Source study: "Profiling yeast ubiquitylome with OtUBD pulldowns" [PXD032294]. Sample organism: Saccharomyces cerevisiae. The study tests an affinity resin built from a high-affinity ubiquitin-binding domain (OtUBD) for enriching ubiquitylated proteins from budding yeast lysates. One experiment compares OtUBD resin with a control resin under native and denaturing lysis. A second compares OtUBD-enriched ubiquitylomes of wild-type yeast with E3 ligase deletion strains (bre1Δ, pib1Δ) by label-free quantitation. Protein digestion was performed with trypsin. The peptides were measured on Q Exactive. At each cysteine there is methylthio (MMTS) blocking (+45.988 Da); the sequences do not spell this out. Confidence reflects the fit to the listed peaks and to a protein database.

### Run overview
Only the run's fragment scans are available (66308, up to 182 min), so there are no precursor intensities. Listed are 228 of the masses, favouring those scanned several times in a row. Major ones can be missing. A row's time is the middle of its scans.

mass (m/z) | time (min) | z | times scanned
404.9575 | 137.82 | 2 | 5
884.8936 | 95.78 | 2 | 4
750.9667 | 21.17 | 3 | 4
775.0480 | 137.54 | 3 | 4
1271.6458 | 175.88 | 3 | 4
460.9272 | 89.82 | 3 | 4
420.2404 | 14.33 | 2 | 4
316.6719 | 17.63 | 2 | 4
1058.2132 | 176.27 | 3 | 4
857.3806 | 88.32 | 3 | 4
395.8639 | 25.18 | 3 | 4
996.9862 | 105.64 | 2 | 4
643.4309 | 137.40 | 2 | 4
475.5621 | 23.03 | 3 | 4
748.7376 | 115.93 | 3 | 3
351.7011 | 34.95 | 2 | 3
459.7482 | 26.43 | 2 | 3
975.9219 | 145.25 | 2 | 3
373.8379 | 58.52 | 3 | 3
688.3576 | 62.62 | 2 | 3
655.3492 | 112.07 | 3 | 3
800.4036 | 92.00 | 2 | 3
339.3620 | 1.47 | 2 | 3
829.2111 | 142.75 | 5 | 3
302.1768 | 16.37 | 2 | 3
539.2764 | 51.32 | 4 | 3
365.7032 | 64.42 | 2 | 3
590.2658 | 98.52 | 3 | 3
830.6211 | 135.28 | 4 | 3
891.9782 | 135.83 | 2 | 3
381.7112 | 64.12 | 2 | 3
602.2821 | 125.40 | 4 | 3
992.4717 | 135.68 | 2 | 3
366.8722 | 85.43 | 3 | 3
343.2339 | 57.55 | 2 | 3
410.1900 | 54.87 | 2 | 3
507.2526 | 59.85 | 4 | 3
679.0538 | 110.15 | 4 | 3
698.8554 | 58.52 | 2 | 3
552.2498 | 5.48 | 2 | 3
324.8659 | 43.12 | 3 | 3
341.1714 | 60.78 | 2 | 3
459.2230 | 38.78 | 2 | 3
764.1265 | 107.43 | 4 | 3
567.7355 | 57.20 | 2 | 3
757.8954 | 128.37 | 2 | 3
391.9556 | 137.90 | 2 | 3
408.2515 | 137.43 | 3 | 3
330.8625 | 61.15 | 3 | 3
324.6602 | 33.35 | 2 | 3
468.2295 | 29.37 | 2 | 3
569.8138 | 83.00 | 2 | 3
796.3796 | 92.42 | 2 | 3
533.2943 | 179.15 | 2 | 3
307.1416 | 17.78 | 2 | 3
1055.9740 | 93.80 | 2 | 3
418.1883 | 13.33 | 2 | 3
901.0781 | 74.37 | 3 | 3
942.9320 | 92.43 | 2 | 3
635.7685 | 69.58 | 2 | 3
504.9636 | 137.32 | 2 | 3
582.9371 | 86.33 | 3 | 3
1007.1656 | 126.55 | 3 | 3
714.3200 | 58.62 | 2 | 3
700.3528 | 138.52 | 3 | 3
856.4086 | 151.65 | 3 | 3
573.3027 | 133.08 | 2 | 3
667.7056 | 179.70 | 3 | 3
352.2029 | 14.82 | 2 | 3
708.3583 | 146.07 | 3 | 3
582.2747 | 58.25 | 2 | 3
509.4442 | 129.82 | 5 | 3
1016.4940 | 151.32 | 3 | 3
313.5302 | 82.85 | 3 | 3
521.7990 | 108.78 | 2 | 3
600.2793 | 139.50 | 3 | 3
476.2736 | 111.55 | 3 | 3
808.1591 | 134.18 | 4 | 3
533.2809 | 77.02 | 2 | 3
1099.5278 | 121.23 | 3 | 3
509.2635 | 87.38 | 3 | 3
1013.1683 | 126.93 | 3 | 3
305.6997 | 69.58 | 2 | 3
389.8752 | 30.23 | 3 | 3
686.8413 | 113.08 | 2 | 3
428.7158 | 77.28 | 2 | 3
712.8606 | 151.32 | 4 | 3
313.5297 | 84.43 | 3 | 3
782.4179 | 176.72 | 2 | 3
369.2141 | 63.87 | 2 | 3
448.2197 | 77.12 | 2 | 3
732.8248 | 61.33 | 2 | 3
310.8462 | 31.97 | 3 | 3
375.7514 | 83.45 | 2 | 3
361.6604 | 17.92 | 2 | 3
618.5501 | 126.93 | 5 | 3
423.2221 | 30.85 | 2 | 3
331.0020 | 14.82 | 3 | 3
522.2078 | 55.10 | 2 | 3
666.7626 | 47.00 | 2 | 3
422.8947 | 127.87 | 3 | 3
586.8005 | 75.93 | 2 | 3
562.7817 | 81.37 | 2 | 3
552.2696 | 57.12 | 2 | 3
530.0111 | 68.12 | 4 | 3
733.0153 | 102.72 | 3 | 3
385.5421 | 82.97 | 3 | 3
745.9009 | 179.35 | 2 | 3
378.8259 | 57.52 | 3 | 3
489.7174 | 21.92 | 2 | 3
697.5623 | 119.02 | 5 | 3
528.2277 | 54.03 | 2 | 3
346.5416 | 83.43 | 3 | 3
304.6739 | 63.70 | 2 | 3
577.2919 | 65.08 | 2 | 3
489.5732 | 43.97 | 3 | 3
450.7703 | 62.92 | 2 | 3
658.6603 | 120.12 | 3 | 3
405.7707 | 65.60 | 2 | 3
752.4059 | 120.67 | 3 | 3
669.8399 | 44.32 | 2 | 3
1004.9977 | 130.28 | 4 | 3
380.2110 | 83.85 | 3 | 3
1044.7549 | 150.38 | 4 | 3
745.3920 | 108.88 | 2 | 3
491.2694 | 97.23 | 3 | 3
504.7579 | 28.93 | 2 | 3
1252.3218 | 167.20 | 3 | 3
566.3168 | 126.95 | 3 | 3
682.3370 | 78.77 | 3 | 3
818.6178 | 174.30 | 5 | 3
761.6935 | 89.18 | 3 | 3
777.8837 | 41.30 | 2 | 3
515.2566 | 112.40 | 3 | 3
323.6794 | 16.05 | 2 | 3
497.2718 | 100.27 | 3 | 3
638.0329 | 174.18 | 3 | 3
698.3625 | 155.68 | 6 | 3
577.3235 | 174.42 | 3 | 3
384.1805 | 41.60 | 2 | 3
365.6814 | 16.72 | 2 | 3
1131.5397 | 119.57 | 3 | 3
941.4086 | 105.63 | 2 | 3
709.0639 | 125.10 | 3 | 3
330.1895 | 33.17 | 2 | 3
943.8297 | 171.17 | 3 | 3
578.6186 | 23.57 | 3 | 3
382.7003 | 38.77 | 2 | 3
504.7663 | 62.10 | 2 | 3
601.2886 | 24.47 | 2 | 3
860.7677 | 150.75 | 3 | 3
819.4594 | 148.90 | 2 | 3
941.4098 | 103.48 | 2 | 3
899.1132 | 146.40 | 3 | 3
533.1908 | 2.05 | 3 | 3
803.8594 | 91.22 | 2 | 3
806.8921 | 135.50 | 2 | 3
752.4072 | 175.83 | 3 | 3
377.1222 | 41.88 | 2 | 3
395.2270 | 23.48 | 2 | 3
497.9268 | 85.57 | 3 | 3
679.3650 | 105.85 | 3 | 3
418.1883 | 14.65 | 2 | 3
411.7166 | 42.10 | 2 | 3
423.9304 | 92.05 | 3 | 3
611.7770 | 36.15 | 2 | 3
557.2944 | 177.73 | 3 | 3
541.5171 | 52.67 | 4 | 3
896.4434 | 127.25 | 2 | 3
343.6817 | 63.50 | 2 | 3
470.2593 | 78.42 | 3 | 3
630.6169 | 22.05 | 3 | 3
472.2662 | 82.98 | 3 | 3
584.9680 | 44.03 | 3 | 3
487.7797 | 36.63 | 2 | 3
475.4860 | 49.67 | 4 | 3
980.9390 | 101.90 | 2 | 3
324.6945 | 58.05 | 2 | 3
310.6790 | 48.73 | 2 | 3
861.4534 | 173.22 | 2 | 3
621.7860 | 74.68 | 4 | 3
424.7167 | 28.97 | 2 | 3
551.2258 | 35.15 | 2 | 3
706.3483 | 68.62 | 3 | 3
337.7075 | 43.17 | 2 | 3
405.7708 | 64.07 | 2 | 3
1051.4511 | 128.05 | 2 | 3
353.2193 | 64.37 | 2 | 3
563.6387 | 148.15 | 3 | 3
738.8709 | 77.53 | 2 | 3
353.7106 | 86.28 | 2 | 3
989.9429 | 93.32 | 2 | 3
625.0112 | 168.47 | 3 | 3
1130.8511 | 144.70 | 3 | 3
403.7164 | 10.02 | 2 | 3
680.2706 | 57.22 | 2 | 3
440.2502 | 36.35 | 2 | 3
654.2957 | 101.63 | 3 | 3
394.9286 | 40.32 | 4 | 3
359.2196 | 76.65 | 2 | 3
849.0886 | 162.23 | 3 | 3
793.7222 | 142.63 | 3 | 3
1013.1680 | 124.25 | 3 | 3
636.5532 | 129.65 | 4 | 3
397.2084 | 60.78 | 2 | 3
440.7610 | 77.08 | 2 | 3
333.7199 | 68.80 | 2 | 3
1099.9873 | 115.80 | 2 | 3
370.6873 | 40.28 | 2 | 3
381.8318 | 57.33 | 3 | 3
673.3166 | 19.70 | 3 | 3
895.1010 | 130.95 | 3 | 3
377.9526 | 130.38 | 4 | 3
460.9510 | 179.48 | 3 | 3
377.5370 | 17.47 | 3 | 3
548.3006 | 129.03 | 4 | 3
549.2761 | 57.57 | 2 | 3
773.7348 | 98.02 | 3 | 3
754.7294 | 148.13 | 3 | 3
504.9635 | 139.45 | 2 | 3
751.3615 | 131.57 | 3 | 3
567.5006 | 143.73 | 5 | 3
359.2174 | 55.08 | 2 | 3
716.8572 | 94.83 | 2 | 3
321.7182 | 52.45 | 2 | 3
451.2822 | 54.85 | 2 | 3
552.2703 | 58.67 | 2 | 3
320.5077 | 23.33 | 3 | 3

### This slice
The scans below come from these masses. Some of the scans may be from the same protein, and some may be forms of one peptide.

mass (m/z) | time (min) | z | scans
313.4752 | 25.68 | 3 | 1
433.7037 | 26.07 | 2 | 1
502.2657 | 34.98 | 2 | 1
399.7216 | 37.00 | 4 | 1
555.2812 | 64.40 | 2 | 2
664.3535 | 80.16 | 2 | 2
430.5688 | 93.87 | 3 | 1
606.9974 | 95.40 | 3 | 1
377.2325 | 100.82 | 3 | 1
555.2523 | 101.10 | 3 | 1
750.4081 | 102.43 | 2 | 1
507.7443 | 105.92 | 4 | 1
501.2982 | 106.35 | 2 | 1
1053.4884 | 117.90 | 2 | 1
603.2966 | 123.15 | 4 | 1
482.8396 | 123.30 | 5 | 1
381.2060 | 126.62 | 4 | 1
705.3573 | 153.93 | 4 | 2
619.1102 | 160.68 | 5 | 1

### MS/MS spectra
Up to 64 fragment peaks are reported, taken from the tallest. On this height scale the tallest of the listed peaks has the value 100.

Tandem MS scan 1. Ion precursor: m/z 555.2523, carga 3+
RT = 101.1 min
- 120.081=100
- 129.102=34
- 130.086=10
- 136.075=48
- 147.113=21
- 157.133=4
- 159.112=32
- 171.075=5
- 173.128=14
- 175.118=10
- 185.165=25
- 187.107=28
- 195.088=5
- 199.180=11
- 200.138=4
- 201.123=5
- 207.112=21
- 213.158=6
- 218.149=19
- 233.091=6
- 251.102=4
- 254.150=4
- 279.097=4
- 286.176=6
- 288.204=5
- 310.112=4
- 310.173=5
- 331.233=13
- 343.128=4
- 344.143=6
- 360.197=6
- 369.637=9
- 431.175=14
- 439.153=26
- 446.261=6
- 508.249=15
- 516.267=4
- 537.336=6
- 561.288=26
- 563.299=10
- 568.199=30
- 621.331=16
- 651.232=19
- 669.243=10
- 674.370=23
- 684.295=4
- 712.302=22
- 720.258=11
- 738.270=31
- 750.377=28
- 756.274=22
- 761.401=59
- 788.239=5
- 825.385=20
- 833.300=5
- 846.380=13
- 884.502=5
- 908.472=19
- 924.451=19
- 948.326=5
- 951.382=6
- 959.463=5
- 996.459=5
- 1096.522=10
Best hit: HGDEETSFSLDDIAK [very strong, 99%]
Protein: tRNA (34-2'-O)-methyltransferase regulator RTT10 (RTT10, Q08924)
Peaks accounted for: immonium F 120.081; y7 761.401; y1-H2O 129.102; b7-H2O 738.270; b5 568.199; y5 561.288; b4 439.153; y6 674.370; b7 756.274; y1 147.113; y8 908.472; y2 218.149; b6-H2O 651.232; SLDD internal 431.175; y3 331.233; y1-NH3 130.086; b6 669.243; b7-H2O++ 369.637; y4 446.261; LDD internal 344.143; y2-NH3 201.123; b2 195.088; b3 310.112; y2-H2O 200.138

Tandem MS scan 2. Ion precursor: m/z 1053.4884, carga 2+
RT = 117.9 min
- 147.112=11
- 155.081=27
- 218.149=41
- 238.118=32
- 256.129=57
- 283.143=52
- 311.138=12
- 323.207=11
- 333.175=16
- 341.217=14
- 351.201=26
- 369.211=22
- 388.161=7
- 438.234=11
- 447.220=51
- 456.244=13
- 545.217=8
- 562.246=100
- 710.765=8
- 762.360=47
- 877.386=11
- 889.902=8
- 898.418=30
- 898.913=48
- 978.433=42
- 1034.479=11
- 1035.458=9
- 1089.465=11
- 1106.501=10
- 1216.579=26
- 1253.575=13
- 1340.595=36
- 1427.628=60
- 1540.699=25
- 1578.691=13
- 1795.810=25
Best hit: FYPGTLSSFQTDSIN(+0.98)NDAK [strong, 90%] or FYPGTLSSFQTDSINN(+0.98)DAK [very weak, 10%]
Protein: Pheromone alpha factor receptor (STE2, D6VTK4)
Peaks accounted for, taking the likeliest candidate: y5 562.246; y13 1427.628; PGT internal 256.129; a2 283.143; y4 447.220; y17++ 13C 898.913; y7 762.360; y9 978.433; y2 218.149; y12 1340.595; PGT-H2O internal 238.118; y17++ 898.418; PG internal 155.081; y14 1540.699; y17 1795.810; PGTL internal 369.211; y3 333.175; y11 1253.575; PGTLS internal 456.244; b2 311.138; y1 147.112; y10-NH3 1089.465; y8 877.386; y10 1106.501; y17-NH3++ 889.902; y5-NH3 545.217

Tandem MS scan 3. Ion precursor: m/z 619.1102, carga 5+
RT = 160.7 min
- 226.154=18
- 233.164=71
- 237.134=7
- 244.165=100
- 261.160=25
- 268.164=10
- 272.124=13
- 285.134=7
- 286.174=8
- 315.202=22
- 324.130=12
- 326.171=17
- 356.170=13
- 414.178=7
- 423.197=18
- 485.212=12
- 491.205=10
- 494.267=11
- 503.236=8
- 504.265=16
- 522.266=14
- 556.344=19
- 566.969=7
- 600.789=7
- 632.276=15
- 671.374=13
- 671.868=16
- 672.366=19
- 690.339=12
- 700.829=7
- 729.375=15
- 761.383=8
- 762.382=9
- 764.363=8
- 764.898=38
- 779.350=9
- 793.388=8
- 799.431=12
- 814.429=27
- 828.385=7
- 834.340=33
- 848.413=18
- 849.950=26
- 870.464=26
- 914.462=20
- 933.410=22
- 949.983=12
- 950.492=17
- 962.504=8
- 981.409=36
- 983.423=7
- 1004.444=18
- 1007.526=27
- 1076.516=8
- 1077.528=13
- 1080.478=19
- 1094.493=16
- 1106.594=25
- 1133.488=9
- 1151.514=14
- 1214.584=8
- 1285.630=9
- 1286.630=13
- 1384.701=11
Best hit: IFAFHEFSDVAEAVADHVVHAQDGALAPK [very strong, 99%]
Protein: 6-phosphogluconolactonase-like protein 2 (SOL2, P37262)
Peaks accounted for: y2 244.165; a2 233.164; y15++ 764.898; y10 1007.526; y16++ 814.429; y17++ 849.950; y9 870.464; y11 1106.594; b2 261.160; y3 315.202; y18++ 914.462; y6 556.344; y13++ 13C 672.366; y2-H2O 226.154; VADH internal 423.197; y19++ 13C 950.492; y13++ 671.868; y10++ 504.265; b9 1094.493; y14++ 729.375; y7 671.374; AEA internal 272.124; AFH internal 356.170; ADH internal 324.130; AFHE internal 485.212; y19++ 949.983; y8 799.431; FAFH internal 503.236; FHE internal 414.178; FH internal 285.134; HV internal 237.134; y17+++ 566.969

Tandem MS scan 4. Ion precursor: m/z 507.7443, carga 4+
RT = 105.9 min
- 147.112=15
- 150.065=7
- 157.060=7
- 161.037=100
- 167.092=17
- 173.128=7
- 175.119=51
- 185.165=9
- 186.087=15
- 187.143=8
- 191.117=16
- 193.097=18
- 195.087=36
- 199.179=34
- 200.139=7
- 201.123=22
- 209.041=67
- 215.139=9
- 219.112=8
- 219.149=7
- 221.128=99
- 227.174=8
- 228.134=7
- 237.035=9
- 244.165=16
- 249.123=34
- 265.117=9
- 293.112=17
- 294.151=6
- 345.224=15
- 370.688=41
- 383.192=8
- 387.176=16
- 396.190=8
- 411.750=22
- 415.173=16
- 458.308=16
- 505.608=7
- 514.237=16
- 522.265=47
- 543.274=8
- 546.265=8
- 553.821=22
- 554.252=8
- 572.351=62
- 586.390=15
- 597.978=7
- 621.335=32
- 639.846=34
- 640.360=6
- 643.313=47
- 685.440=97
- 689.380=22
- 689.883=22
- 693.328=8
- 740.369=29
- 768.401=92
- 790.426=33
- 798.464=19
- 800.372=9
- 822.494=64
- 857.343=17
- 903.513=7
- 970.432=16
Best hit: SCGYGHVGDGNIHLNIAVR [very strong, 99%]
Protein: D-2-hydroxyglutarate--pyruvate transhydrogenase DLD3 (DLD3, P39976)
Peaks accounted for: y6 685.440; a2 209.041; y7 822.494; y5 572.351; y1 175.119; y12++ 639.846; y13++ 13C 689.883; y10++ 553.821; y13++ 689.380; y7++ 411.750; y4 458.308; GYGH internal 415.173; y3 345.224; b2 237.035; y17+++ 597.978; y14+++ 505.608

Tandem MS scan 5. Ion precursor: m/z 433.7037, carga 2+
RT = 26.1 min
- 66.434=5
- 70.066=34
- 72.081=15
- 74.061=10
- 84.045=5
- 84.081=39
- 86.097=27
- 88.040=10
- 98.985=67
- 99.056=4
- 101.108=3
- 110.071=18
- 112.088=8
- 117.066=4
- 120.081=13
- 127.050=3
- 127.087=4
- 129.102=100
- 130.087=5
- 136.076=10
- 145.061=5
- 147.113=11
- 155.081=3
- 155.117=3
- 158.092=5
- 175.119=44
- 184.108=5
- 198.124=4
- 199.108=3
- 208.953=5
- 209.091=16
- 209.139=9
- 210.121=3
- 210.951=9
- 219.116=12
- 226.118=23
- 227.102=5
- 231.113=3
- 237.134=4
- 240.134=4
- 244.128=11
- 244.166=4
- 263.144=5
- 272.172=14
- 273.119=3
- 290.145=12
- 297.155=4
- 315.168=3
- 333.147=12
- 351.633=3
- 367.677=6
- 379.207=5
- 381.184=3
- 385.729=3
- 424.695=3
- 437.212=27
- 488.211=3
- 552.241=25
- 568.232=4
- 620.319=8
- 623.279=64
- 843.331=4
Best hit: DKADFDR [very strong, 99%]
Protein: D-2-hydroxyglutarate--pyruvate transhydrogenase DLD3 (DLD3, P39976)
Peaks accounted for: y5 623.279; y1 175.119; immonium K-NH3 84.081; y3 437.212; y4 552.241; b2-H2O 226.118; immonium F 120.081; y2 290.145; b2 244.128; a1 88.040; immonium R-NH3 112.088; y6-NH3++ 367.677; y1-NH3 158.092; b2-NH3 227.102; b3-H2O 297.155; b3 315.168; prec-H2O++ 424.695; immonium K 101.108; y2-NH3 273.119

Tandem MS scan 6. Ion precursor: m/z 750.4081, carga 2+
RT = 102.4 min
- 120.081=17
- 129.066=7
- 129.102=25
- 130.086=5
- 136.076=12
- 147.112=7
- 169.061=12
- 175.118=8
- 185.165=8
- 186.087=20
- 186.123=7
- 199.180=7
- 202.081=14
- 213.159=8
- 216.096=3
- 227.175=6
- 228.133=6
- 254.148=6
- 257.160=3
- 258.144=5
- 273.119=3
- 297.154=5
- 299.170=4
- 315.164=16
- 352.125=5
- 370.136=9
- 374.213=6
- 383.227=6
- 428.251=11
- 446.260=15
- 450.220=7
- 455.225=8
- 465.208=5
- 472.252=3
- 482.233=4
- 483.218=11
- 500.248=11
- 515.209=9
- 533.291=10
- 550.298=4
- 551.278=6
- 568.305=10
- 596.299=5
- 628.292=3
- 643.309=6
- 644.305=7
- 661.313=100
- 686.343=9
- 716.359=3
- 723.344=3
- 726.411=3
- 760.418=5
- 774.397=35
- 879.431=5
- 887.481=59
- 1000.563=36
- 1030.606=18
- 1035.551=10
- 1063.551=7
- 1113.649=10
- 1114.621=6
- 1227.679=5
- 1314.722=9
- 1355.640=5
Best hit: GQSNLILLPNSTDK [very strong, 99%]
Protein: D-2-hydroxyglutarate--pyruvate transhydrogenase DLD3 (DLD3, P39976)
Peaks accounted for: y6 661.313; y8 887.481; y9 1000.563; y7 774.397; y1-H2O 129.102; b2 186.087; SNL internal 315.164; SN internal 202.081; b2-NH3 169.061; b5-NH3 483.218; b5 500.248; SNLI internal 428.251; y10 1113.649; b4-NH3 370.136; PNSTD internal 515.209; y12 1314.722; y1 147.112; y4 450.220; LI-CO internal 199.180; NL internal 228.133; LI internal 227.175; b6-NH3 596.299; y1-NH3 130.086; SNL-H2O internal 297.154; b5-H2O 482.233; b3 273.119; a5 472.252; QS internal 216.096; b7 726.411

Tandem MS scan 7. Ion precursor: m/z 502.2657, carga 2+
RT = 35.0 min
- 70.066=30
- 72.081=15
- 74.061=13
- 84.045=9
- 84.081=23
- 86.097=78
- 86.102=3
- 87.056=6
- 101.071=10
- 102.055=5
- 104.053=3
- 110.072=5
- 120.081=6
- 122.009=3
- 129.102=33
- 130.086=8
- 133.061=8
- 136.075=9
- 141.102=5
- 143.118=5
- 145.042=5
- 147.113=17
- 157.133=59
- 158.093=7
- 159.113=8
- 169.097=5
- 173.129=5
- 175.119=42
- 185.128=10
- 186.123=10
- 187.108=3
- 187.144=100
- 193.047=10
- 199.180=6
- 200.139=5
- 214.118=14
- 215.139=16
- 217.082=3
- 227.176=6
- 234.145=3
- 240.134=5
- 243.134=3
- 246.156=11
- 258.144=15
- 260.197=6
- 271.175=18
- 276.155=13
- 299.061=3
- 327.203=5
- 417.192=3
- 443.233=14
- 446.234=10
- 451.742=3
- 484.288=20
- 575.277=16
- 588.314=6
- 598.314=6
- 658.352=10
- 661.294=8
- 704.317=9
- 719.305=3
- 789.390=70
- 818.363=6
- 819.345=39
Best hit: TIMERPEK [very strong, 99%]
Protein: 6-phosphogluconolactonase-like protein 2 (SOL2, P37262) (or a close relative)
Peaks accounted for: a2 187.144; immonium L/I 86.097; y6 789.390; y1-H2O 129.102; immonium P 70.066; immonium K-NH3 84.081; y1 147.113; b2 215.139; y2-H2O 258.144; a1 74.061; y2 276.155; y5 658.352; immonium E-H2O 84.045; y1-NH3 130.086; immonium E 102.055; immonium M 104.053; y7++ 451.742; MER internal 417.192

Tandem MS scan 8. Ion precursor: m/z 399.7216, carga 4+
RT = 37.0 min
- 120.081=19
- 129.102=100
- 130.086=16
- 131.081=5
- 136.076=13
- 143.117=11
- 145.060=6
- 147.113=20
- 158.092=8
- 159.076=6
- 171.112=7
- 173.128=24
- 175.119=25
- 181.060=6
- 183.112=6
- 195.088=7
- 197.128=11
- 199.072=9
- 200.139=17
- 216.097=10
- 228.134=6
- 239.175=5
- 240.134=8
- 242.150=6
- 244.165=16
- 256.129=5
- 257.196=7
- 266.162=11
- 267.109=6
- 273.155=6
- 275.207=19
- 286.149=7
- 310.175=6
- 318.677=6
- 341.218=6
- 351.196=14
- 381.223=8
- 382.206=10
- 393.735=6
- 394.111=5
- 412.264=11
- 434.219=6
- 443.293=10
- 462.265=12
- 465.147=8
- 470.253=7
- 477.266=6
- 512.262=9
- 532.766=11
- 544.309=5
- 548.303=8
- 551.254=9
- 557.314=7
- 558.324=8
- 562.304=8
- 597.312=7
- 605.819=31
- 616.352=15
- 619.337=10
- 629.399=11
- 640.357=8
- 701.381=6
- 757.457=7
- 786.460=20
Best hit: KGSISAEHGIGFHKK [very strong, 99%]
Protein: D-2-hydroxyglutarate--pyruvate transhydrogenase DLD3 (DLD3, P39976)
Peaks accounted for: y1-H2O 129.102; y11++ 605.819; y1 147.113; y7 786.460; y2 275.207; immonium F 120.081; y1-NH3 130.086; y5 616.352; y8++ 462.265; y3 412.264; y10++ 562.304; y11-NH3++ 597.312; y2-H2O 257.196; GFHK internal 470.253; b3 273.155; b9++ 434.219; y7++ 393.735; b5-H2O++ 228.134; b6 544.309; b3-NH3 256.129

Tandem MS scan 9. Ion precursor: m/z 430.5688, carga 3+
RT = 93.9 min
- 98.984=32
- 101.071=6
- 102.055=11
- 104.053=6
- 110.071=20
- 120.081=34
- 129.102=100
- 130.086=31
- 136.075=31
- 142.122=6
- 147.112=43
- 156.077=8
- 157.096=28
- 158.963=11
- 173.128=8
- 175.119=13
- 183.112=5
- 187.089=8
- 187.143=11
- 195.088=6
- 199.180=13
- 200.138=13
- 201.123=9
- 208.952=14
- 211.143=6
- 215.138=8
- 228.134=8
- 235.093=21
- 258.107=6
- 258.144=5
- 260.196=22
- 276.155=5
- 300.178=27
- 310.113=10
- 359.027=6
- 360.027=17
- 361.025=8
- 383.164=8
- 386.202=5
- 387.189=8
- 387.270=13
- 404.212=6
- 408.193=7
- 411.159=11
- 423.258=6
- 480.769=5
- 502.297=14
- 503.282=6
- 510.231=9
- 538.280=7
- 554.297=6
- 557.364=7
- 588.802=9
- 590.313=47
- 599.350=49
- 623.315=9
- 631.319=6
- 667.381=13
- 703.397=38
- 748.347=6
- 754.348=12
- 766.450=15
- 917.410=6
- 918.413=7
Best hit: ITDGHVLMYIK [very strong, 99%]
Protein: tRNA (34-2'-O)-methyltransferase regulator RTT10 (RTT10, Q08924)
Peaks accounted for: y1-H2O 129.102; y1 147.112; immonium Y 136.075; y1-NH3 130.086; y2 260.196; immonium H 110.071; y6 766.450; y5 667.381; a2 187.143; TDGH internal 411.159; DGH internal 310.113; b6 623.315; y10++ 588.802; b2 215.138; b4 387.189; LMY internal 408.193; y9++ 538.280; immonium M 104.053; y4 554.297; y3 423.258; y8++ 480.769

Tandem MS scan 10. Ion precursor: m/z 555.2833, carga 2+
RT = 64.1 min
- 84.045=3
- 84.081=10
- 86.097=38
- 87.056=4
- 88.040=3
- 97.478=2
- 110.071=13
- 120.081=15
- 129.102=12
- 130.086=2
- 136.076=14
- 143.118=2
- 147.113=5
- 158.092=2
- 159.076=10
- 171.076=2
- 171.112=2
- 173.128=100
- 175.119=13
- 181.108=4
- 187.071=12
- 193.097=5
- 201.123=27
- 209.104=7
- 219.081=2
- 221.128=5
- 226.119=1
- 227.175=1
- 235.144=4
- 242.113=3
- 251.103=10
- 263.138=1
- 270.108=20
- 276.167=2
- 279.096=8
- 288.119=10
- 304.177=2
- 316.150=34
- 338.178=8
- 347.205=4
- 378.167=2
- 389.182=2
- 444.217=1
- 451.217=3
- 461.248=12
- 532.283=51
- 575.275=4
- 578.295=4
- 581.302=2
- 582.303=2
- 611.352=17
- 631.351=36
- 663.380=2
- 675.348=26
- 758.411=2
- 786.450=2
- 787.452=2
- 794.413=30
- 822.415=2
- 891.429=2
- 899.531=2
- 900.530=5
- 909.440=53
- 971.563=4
Best hit: SLDYVANATR [very strong, 99%]
Protein: tRNA (34-2'-O)-methyltransferase regulator RTT10 (RTT10, Q08924)
Peaks accounted for: a2 173.128; y8 909.440; y5 532.283; immonium L/I 86.097; y6 631.351; b3 316.150; y7 794.413; b2 201.123; immonium Y 136.076; y1 175.119; y4 461.248; DY-CO internal 251.103; DY internal 279.096; immonium N 87.056; YV-CO internal 235.144; y3 347.205; immonium D 88.040; DYV internal 378.167; VA-CO internal 143.118; y1-NH3 158.092; VA internal 171.112; y2 276.167; y8-H2O 891.429; y4-NH3 444.217; YV internal 263.138

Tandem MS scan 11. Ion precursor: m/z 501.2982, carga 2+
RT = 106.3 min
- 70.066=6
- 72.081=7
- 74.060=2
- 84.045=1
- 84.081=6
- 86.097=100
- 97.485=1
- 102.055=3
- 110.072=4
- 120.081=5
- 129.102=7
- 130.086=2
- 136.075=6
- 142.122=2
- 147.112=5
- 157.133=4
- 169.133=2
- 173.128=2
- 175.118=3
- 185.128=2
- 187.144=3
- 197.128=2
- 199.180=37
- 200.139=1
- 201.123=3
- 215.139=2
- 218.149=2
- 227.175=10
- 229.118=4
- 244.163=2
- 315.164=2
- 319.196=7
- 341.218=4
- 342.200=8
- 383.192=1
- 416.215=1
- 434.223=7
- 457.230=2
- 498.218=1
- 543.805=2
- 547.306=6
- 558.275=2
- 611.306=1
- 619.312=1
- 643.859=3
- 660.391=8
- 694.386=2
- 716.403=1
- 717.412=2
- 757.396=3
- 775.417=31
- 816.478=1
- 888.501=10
Best hit: ILDLIDTAK [very strong, 99%]
Protein: 6-phosphogluconolactonase-like protein 2 (SOL2, P37262)
Peaks accounted for: immonium L/I 86.097; a2 199.180; y7 775.417; y8 888.501; b2 227.175; b3 342.200; y6 660.391; y3 319.196; y4 434.223; y1-H2O 129.102; y5 547.306; immonium K-NH3 84.081; y1 147.112; LD internal 229.118; y2-NH3 201.123; y1-NH3 130.086; immonium T 74.060; y2 218.149; DLID internal 457.230; y4-H2O 416.215; y2-H2O 200.139

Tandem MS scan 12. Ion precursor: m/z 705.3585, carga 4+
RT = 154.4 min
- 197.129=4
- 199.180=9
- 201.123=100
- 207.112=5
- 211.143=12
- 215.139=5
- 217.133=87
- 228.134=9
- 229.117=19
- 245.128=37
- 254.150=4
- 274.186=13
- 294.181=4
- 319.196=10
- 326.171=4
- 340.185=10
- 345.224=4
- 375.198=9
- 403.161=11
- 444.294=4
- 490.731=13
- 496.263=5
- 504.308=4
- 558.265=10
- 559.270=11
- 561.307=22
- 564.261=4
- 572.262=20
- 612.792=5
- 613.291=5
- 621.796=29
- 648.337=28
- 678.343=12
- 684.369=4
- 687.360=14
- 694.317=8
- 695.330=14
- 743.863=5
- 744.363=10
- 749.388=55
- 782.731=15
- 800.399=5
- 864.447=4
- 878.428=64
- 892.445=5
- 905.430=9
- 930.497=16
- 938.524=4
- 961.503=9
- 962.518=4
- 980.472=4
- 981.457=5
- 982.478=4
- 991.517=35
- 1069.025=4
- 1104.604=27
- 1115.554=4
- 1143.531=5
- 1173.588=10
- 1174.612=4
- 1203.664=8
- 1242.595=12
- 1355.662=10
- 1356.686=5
Best hit: DLPFPLENQHNFYVLIETSGSNKR [strong, 90%]
Protein: D-2-hydroxyglutarate--pyruvate transhydrogenase DLD3 (DLD3, P39976)
Peaks accounted for: a2 201.123; PF-CO internal 217.133; y8 878.428; y7 749.388; PF internal 245.128; y9 991.517; y6 648.337; y10 1104.604; y5 561.307; b2 229.117; y20+++ 782.731; LP internal 211.143; PLE internal 340.185; y20++ 1173.588; y7++ 375.198; y11 1203.664; y9++ 496.263; b3 326.171

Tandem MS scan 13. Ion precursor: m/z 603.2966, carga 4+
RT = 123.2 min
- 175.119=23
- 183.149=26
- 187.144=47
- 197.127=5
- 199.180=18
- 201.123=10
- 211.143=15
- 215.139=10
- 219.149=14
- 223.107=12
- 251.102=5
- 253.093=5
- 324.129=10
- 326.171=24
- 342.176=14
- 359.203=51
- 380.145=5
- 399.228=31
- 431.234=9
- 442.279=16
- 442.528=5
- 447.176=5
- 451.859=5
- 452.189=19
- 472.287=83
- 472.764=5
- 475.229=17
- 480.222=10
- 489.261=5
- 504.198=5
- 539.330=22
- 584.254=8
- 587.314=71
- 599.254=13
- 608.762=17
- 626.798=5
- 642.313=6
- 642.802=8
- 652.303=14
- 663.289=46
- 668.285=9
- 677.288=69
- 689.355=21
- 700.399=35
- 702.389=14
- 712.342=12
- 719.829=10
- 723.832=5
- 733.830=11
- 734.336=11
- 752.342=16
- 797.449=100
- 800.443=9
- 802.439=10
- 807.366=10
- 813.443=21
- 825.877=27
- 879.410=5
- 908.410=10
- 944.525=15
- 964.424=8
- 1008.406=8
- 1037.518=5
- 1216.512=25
Best hit: DAHQFLHDHDHIFPLDLPSR [very strong, 99%]
Protein: D-2-hydroxyglutarate--pyruvate transhydrogenase DLD3 (DLD3, P39976)
Peaks accounted for: y7 797.449; y4 472.287; y5 587.314; b11++ 677.288; y3 359.203; y6 700.399; y7++ 399.228; PL-CO internal 183.149; b10 1216.512; PLD internal 326.171; y1 175.119; b4 452.189; b10++ 608.762; PL internal 211.143; y8 944.525; y3-NH3 342.176; b5 599.254; b6 712.342; b12++ 13C 734.336; b12++ 733.830; b13++ 807.366; b3 324.129; b11-H2O++ 668.285; b8 964.424; b11+++ 451.859; HD internal 253.093; y8++ 472.764

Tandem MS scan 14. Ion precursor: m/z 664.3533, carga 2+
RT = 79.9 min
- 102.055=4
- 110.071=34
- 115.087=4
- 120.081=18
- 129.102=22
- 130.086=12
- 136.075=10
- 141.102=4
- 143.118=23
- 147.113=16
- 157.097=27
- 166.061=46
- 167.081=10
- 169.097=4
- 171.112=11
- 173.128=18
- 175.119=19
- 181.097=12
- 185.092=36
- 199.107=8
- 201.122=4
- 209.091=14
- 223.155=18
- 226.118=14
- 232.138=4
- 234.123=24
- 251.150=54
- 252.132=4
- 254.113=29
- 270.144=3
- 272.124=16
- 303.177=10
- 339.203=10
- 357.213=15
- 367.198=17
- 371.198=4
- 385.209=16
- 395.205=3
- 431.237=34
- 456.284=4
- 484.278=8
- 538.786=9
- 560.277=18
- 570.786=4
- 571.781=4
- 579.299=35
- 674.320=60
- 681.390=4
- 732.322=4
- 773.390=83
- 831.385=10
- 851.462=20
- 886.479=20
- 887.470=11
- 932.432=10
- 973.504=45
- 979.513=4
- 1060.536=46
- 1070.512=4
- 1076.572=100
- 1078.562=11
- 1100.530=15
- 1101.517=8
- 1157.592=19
Best hit: GLPSSIVNEGAAGR [very strong, 99%]
Protein: 6-phosphogluconolactonase-like protein 2 (SOL2, P37262) (or a close relative)
Peaks accounted for: y8 773.390; y7 674.320; y11 1060.536; y10 973.504; y12++ 579.299; y5 431.237; PSS-H2O internal 254.113; a2 143.118; y9 886.479; y12 1157.592; y1 175.119; y6 560.277; PSS internal 272.124; LPSS internal 385.209; b2 171.112; b12-H2O 1078.562; y3 303.177; PSSIV internal 484.278; y12-NH3++ 570.786; y2 232.138; immonium E 102.055

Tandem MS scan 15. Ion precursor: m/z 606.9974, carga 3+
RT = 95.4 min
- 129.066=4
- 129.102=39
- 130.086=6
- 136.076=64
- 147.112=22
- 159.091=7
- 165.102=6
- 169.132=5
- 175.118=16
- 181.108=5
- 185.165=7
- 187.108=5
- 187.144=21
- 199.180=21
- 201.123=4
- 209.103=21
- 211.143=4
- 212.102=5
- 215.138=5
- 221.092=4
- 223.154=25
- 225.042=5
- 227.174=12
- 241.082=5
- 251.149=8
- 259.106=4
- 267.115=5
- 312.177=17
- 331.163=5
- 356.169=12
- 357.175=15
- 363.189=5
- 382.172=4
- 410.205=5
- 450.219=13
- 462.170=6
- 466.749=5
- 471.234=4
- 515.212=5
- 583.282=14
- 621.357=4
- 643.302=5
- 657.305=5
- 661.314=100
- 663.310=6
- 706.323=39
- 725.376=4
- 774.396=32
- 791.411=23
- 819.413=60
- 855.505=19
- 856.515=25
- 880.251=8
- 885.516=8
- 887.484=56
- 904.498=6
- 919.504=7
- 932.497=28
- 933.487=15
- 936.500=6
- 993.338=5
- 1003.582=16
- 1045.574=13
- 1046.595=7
Relative to scan 6, the neutral mass is about 319.17 Da heavier. The peaks in common include scan 6's y1, y4, y6, y7 and y8. Moved by the same mass: scan 6's b5 to 819.413 (b7 here), b7 to 1045.574 (b9 here).
Best hit: YRGQSNLILLPNSTDK [very strong, 99%]
Protein: D-2-hydroxyglutarate--pyruvate transhydrogenase DLD3 (DLD3, P39976)
Peaks accounted for: y6 661.314; immonium Y 136.076; b7 819.413; y8 887.484; y1-H2O 129.102; b6 706.323; y7 774.396; b8 932.497; a7 791.411; y1 147.112; LI-CO internal 199.180; y4 450.219; b9 1045.574; LI internal 227.174; y1-NH3 130.086; a8 904.498; b7++ 410.205; y6++ 331.163; PNSTD internal 515.212; y3 363.189; b8++ 466.749; PN internal 212.102; y6-H2O 643.302; LP internal 211.143

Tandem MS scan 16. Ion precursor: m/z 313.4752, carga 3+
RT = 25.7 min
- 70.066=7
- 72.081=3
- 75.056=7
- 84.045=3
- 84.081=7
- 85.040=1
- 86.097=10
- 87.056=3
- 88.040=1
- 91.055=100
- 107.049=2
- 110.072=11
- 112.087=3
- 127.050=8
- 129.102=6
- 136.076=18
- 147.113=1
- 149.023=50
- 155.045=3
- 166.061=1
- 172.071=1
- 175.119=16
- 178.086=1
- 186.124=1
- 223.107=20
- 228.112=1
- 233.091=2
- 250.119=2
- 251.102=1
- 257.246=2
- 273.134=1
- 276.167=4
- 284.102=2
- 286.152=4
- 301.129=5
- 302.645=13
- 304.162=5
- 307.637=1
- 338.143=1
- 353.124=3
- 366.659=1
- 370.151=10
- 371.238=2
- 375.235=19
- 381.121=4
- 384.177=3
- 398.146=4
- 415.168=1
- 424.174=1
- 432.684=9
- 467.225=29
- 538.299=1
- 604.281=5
Best hit: GNYHYER [very strong, 99%]
Protein: NADH-cytochrome b5 reductase 1 (CBR1, P38626)
Peaks accounted for: y3 467.225; immonium Y 136.076; y1 175.119; y4++ 302.645; immonium H 110.072; y6-NH3++ 432.684; y4 604.281; y2 304.162; y2-H2O 286.152; y5++ 384.177; immonium N 87.056; b2-NH3 155.045; immonium E-H2O 84.045; immonium R-NH3 112.087; b2 172.071

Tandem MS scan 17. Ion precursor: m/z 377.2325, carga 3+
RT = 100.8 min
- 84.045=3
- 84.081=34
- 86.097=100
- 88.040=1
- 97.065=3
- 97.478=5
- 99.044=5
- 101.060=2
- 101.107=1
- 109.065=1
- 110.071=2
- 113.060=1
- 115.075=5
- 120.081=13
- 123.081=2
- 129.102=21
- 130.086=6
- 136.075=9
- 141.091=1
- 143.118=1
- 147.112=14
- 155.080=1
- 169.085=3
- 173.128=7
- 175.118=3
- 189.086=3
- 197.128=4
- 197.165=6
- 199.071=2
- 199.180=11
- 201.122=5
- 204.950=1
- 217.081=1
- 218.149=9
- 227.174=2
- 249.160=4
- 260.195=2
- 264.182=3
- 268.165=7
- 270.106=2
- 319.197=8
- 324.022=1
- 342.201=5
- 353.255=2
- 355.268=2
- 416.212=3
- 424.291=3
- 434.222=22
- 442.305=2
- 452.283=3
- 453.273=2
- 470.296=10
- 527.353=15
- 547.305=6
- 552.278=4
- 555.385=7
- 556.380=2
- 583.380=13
Against scan 11, the neutral mass is about 128.09 Da heavier. Shared peaks include that scan's y1, y2, y3, y4 and y5. Shifted by that mass: that scan's b2 to 355.268 (b3 here), b3 to 470.296 (b4 here).
Best hit: KILDLIDTAK [very strong, 99%]
Protein: 6-phosphogluconolactonase-like protein 2 (SOL2, P37262)
Peaks accounted for: immonium L/I 86.097; immonium K-NH3 84.081; y4 434.222; y1-H2O 129.102; y1 147.112; b5 583.380; IL-CO internal 199.180; b4 470.296; y2 218.149; y3 319.197; a5 555.385; y5 547.305; y1-NH3 130.086; y2-NH3 201.122; ILD internal 342.201; y4-H2O 416.212; b4-H2O 452.283; DT-CO internal 189.086; DT-H2O internal 199.071; b3 355.268; IL internal 227.174; b4-NH3 453.273; a1 101.107; immonium D 88.040; DT internal 217.081

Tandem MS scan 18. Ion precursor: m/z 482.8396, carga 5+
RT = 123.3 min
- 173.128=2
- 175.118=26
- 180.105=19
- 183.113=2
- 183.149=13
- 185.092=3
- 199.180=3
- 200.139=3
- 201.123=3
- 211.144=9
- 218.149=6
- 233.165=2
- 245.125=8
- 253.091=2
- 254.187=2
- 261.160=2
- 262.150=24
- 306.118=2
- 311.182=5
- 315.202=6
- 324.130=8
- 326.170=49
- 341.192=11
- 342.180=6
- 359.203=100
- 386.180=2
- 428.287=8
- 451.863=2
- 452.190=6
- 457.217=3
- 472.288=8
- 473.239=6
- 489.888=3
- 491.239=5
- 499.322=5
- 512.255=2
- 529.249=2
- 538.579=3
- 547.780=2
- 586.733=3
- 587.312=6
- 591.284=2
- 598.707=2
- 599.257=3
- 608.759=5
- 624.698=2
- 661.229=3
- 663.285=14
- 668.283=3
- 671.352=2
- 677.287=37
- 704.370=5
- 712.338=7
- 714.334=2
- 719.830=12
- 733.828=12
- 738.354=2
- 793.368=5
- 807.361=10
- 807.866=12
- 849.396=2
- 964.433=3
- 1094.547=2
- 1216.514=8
The same neutral mass as scan 13, at another charge and at about the same time. Shared peaks include scan 13's b11++, b11+++, b12++, b13++, y1, y3, y4 and y5.
Best hit: DAHQFLHDHDHIFPLDLPSR [very strong, 99%]
Protein: D-2-hydroxyglutarate--pyruvate transhydrogenase DLD3 (DLD3, P39976)
Peaks accounted for: y3 359.203; PLD internal 326.170; b11++ 677.287; y1 175.118; y2 262.150; y3++ 180.105; PL-CO internal 183.149; b13++ 13C 807.866; b12++ 733.828; y3-H2O 341.192; b13++ 807.361; PL internal 211.144; b10 1216.514; y2-NH3 245.125; b3 324.130; y4 472.288; b6 712.338; FPLD internal 473.239; y5 587.312; y3-NH3 342.180; b4 452.190; b10++ 608.759; b5 599.257; b11-H2O++ 668.283; b8 964.433; b13+++ 538.579; PS internal 185.092; b11+++ 451.863; b3-H2O 306.118; b7 849.396; FL internal 261.160; HD internal 253.091; FL-CO internal 233.165

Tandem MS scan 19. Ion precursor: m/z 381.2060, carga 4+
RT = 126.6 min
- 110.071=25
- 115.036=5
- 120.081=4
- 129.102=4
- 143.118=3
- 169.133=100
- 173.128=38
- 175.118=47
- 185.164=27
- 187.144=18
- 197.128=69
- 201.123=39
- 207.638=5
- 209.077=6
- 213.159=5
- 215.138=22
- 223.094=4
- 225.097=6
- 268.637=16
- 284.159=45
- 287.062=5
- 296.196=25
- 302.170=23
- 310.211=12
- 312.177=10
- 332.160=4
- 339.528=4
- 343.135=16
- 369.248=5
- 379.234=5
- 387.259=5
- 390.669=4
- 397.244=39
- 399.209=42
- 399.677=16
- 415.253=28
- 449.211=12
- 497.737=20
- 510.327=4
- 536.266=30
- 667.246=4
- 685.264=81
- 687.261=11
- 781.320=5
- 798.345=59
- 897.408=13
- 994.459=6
Best hit: ISLTIPVICHSHR [very strong, 99%]
Protein: 6-phosphogluconolactonase-like protein 2 (SOL2, P37262) (or a close relative)
Peaks accounted for: PV-CO internal 169.133; y5 685.264; PV internal 197.128; y6 798.345; y1 175.118; SLT-H2O internal 284.159; y3 399.209; b4-H2O 397.244; b2 201.123; a2 173.128; y4 536.266; b4 415.253; VI-CO internal 185.164; immonium H 110.071; b3-H2O 296.196; SLT internal 302.170; LT internal 215.138; y8++ 497.737; LT-CO internal 187.144; y6++ 399.677; y5++ 343.135; y4++ 268.637; y7 897.408; y7++ 449.211; IPV internal 310.211; y2 312.177; HS internal 225.097; y8 994.459; y6-NH3 781.320; VI internal 213.159; a4 387.259; CH internal 287.062; y6-H2O++ 390.669; y8+++ 332.160; b5-H2O 510.327; y5-H2O 667.246

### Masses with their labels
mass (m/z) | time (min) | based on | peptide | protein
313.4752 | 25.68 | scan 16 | GNYHYER | CBR1
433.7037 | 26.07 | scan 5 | DKADFDR | DLD3
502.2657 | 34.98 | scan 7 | TIMERPEK | SOL2 (or a close relative)
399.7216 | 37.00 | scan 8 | KGSISAEHGIGFHKK | DLD3
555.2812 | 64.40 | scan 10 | SLDYVANATR | RTT10
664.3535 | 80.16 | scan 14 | GLPSSIVNEGAAGR | SOL2 (or a close relative)
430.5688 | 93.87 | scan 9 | ITDGHVLMYIK | RTT10
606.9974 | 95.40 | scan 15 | YRGQSNLILLPNSTDK | DLD3
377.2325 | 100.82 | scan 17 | KILDLIDTAK | SOL2
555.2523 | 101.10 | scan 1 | HGDEETSFSLDDIAK | RTT10
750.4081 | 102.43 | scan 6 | GQSNLILLPNSTDK | DLD3
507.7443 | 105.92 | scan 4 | SCGYGHVGDGNIHLNIAVR | DLD3
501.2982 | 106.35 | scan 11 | ILDLIDTAK | SOL2
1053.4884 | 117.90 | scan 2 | FYPGTLSSFQTDSIN(+0.98)NDAK (site uncertain) | STE2
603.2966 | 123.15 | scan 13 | DAHQFLHDHDHIFPLDLPSR | DLD3
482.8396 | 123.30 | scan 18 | DAHQFLHDHDHIFPLDLPSR | DLD3
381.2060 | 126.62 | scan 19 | ISLTIPVICHSHR | SOL2 (or a close relative)
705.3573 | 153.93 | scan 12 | DLPFPLENQHNFYVLIETSGSNKR | DLD3
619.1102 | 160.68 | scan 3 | IFAFHEFSDVAEAVADHVVHAQDGALAPK | SOL2

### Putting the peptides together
- Scans 1, 9 and 10: 3 peptides of tRNA (34-2'-O)-methyltransferase regulator RTT10 (RTT10, Q08924). These scans cover residues 306-320, 620-630 and 887-896 of its 1013 residues.
- Scans 3, 7, 11, 14, 17 and 19: 6 peptides of 6-phosphogluconolactonase-like protein 2 (SOL2, P37262). These scans cover residues 8-36, 141-150, 238-250 and 266-287 of its 315 residues. 3 of the peptides could also come from a close relative.
- Scans 4, 5, 6, 8, 12, 13, 15 and 18: 7 peptides of D-2-hydroxyglutarate--pyruvate transhydrogenase DLD3 (DLD3, P39976). These scans cover residues 64-79, 144-163, 295-318, 345-351, 408-426 and 448-462 of its 496 residues.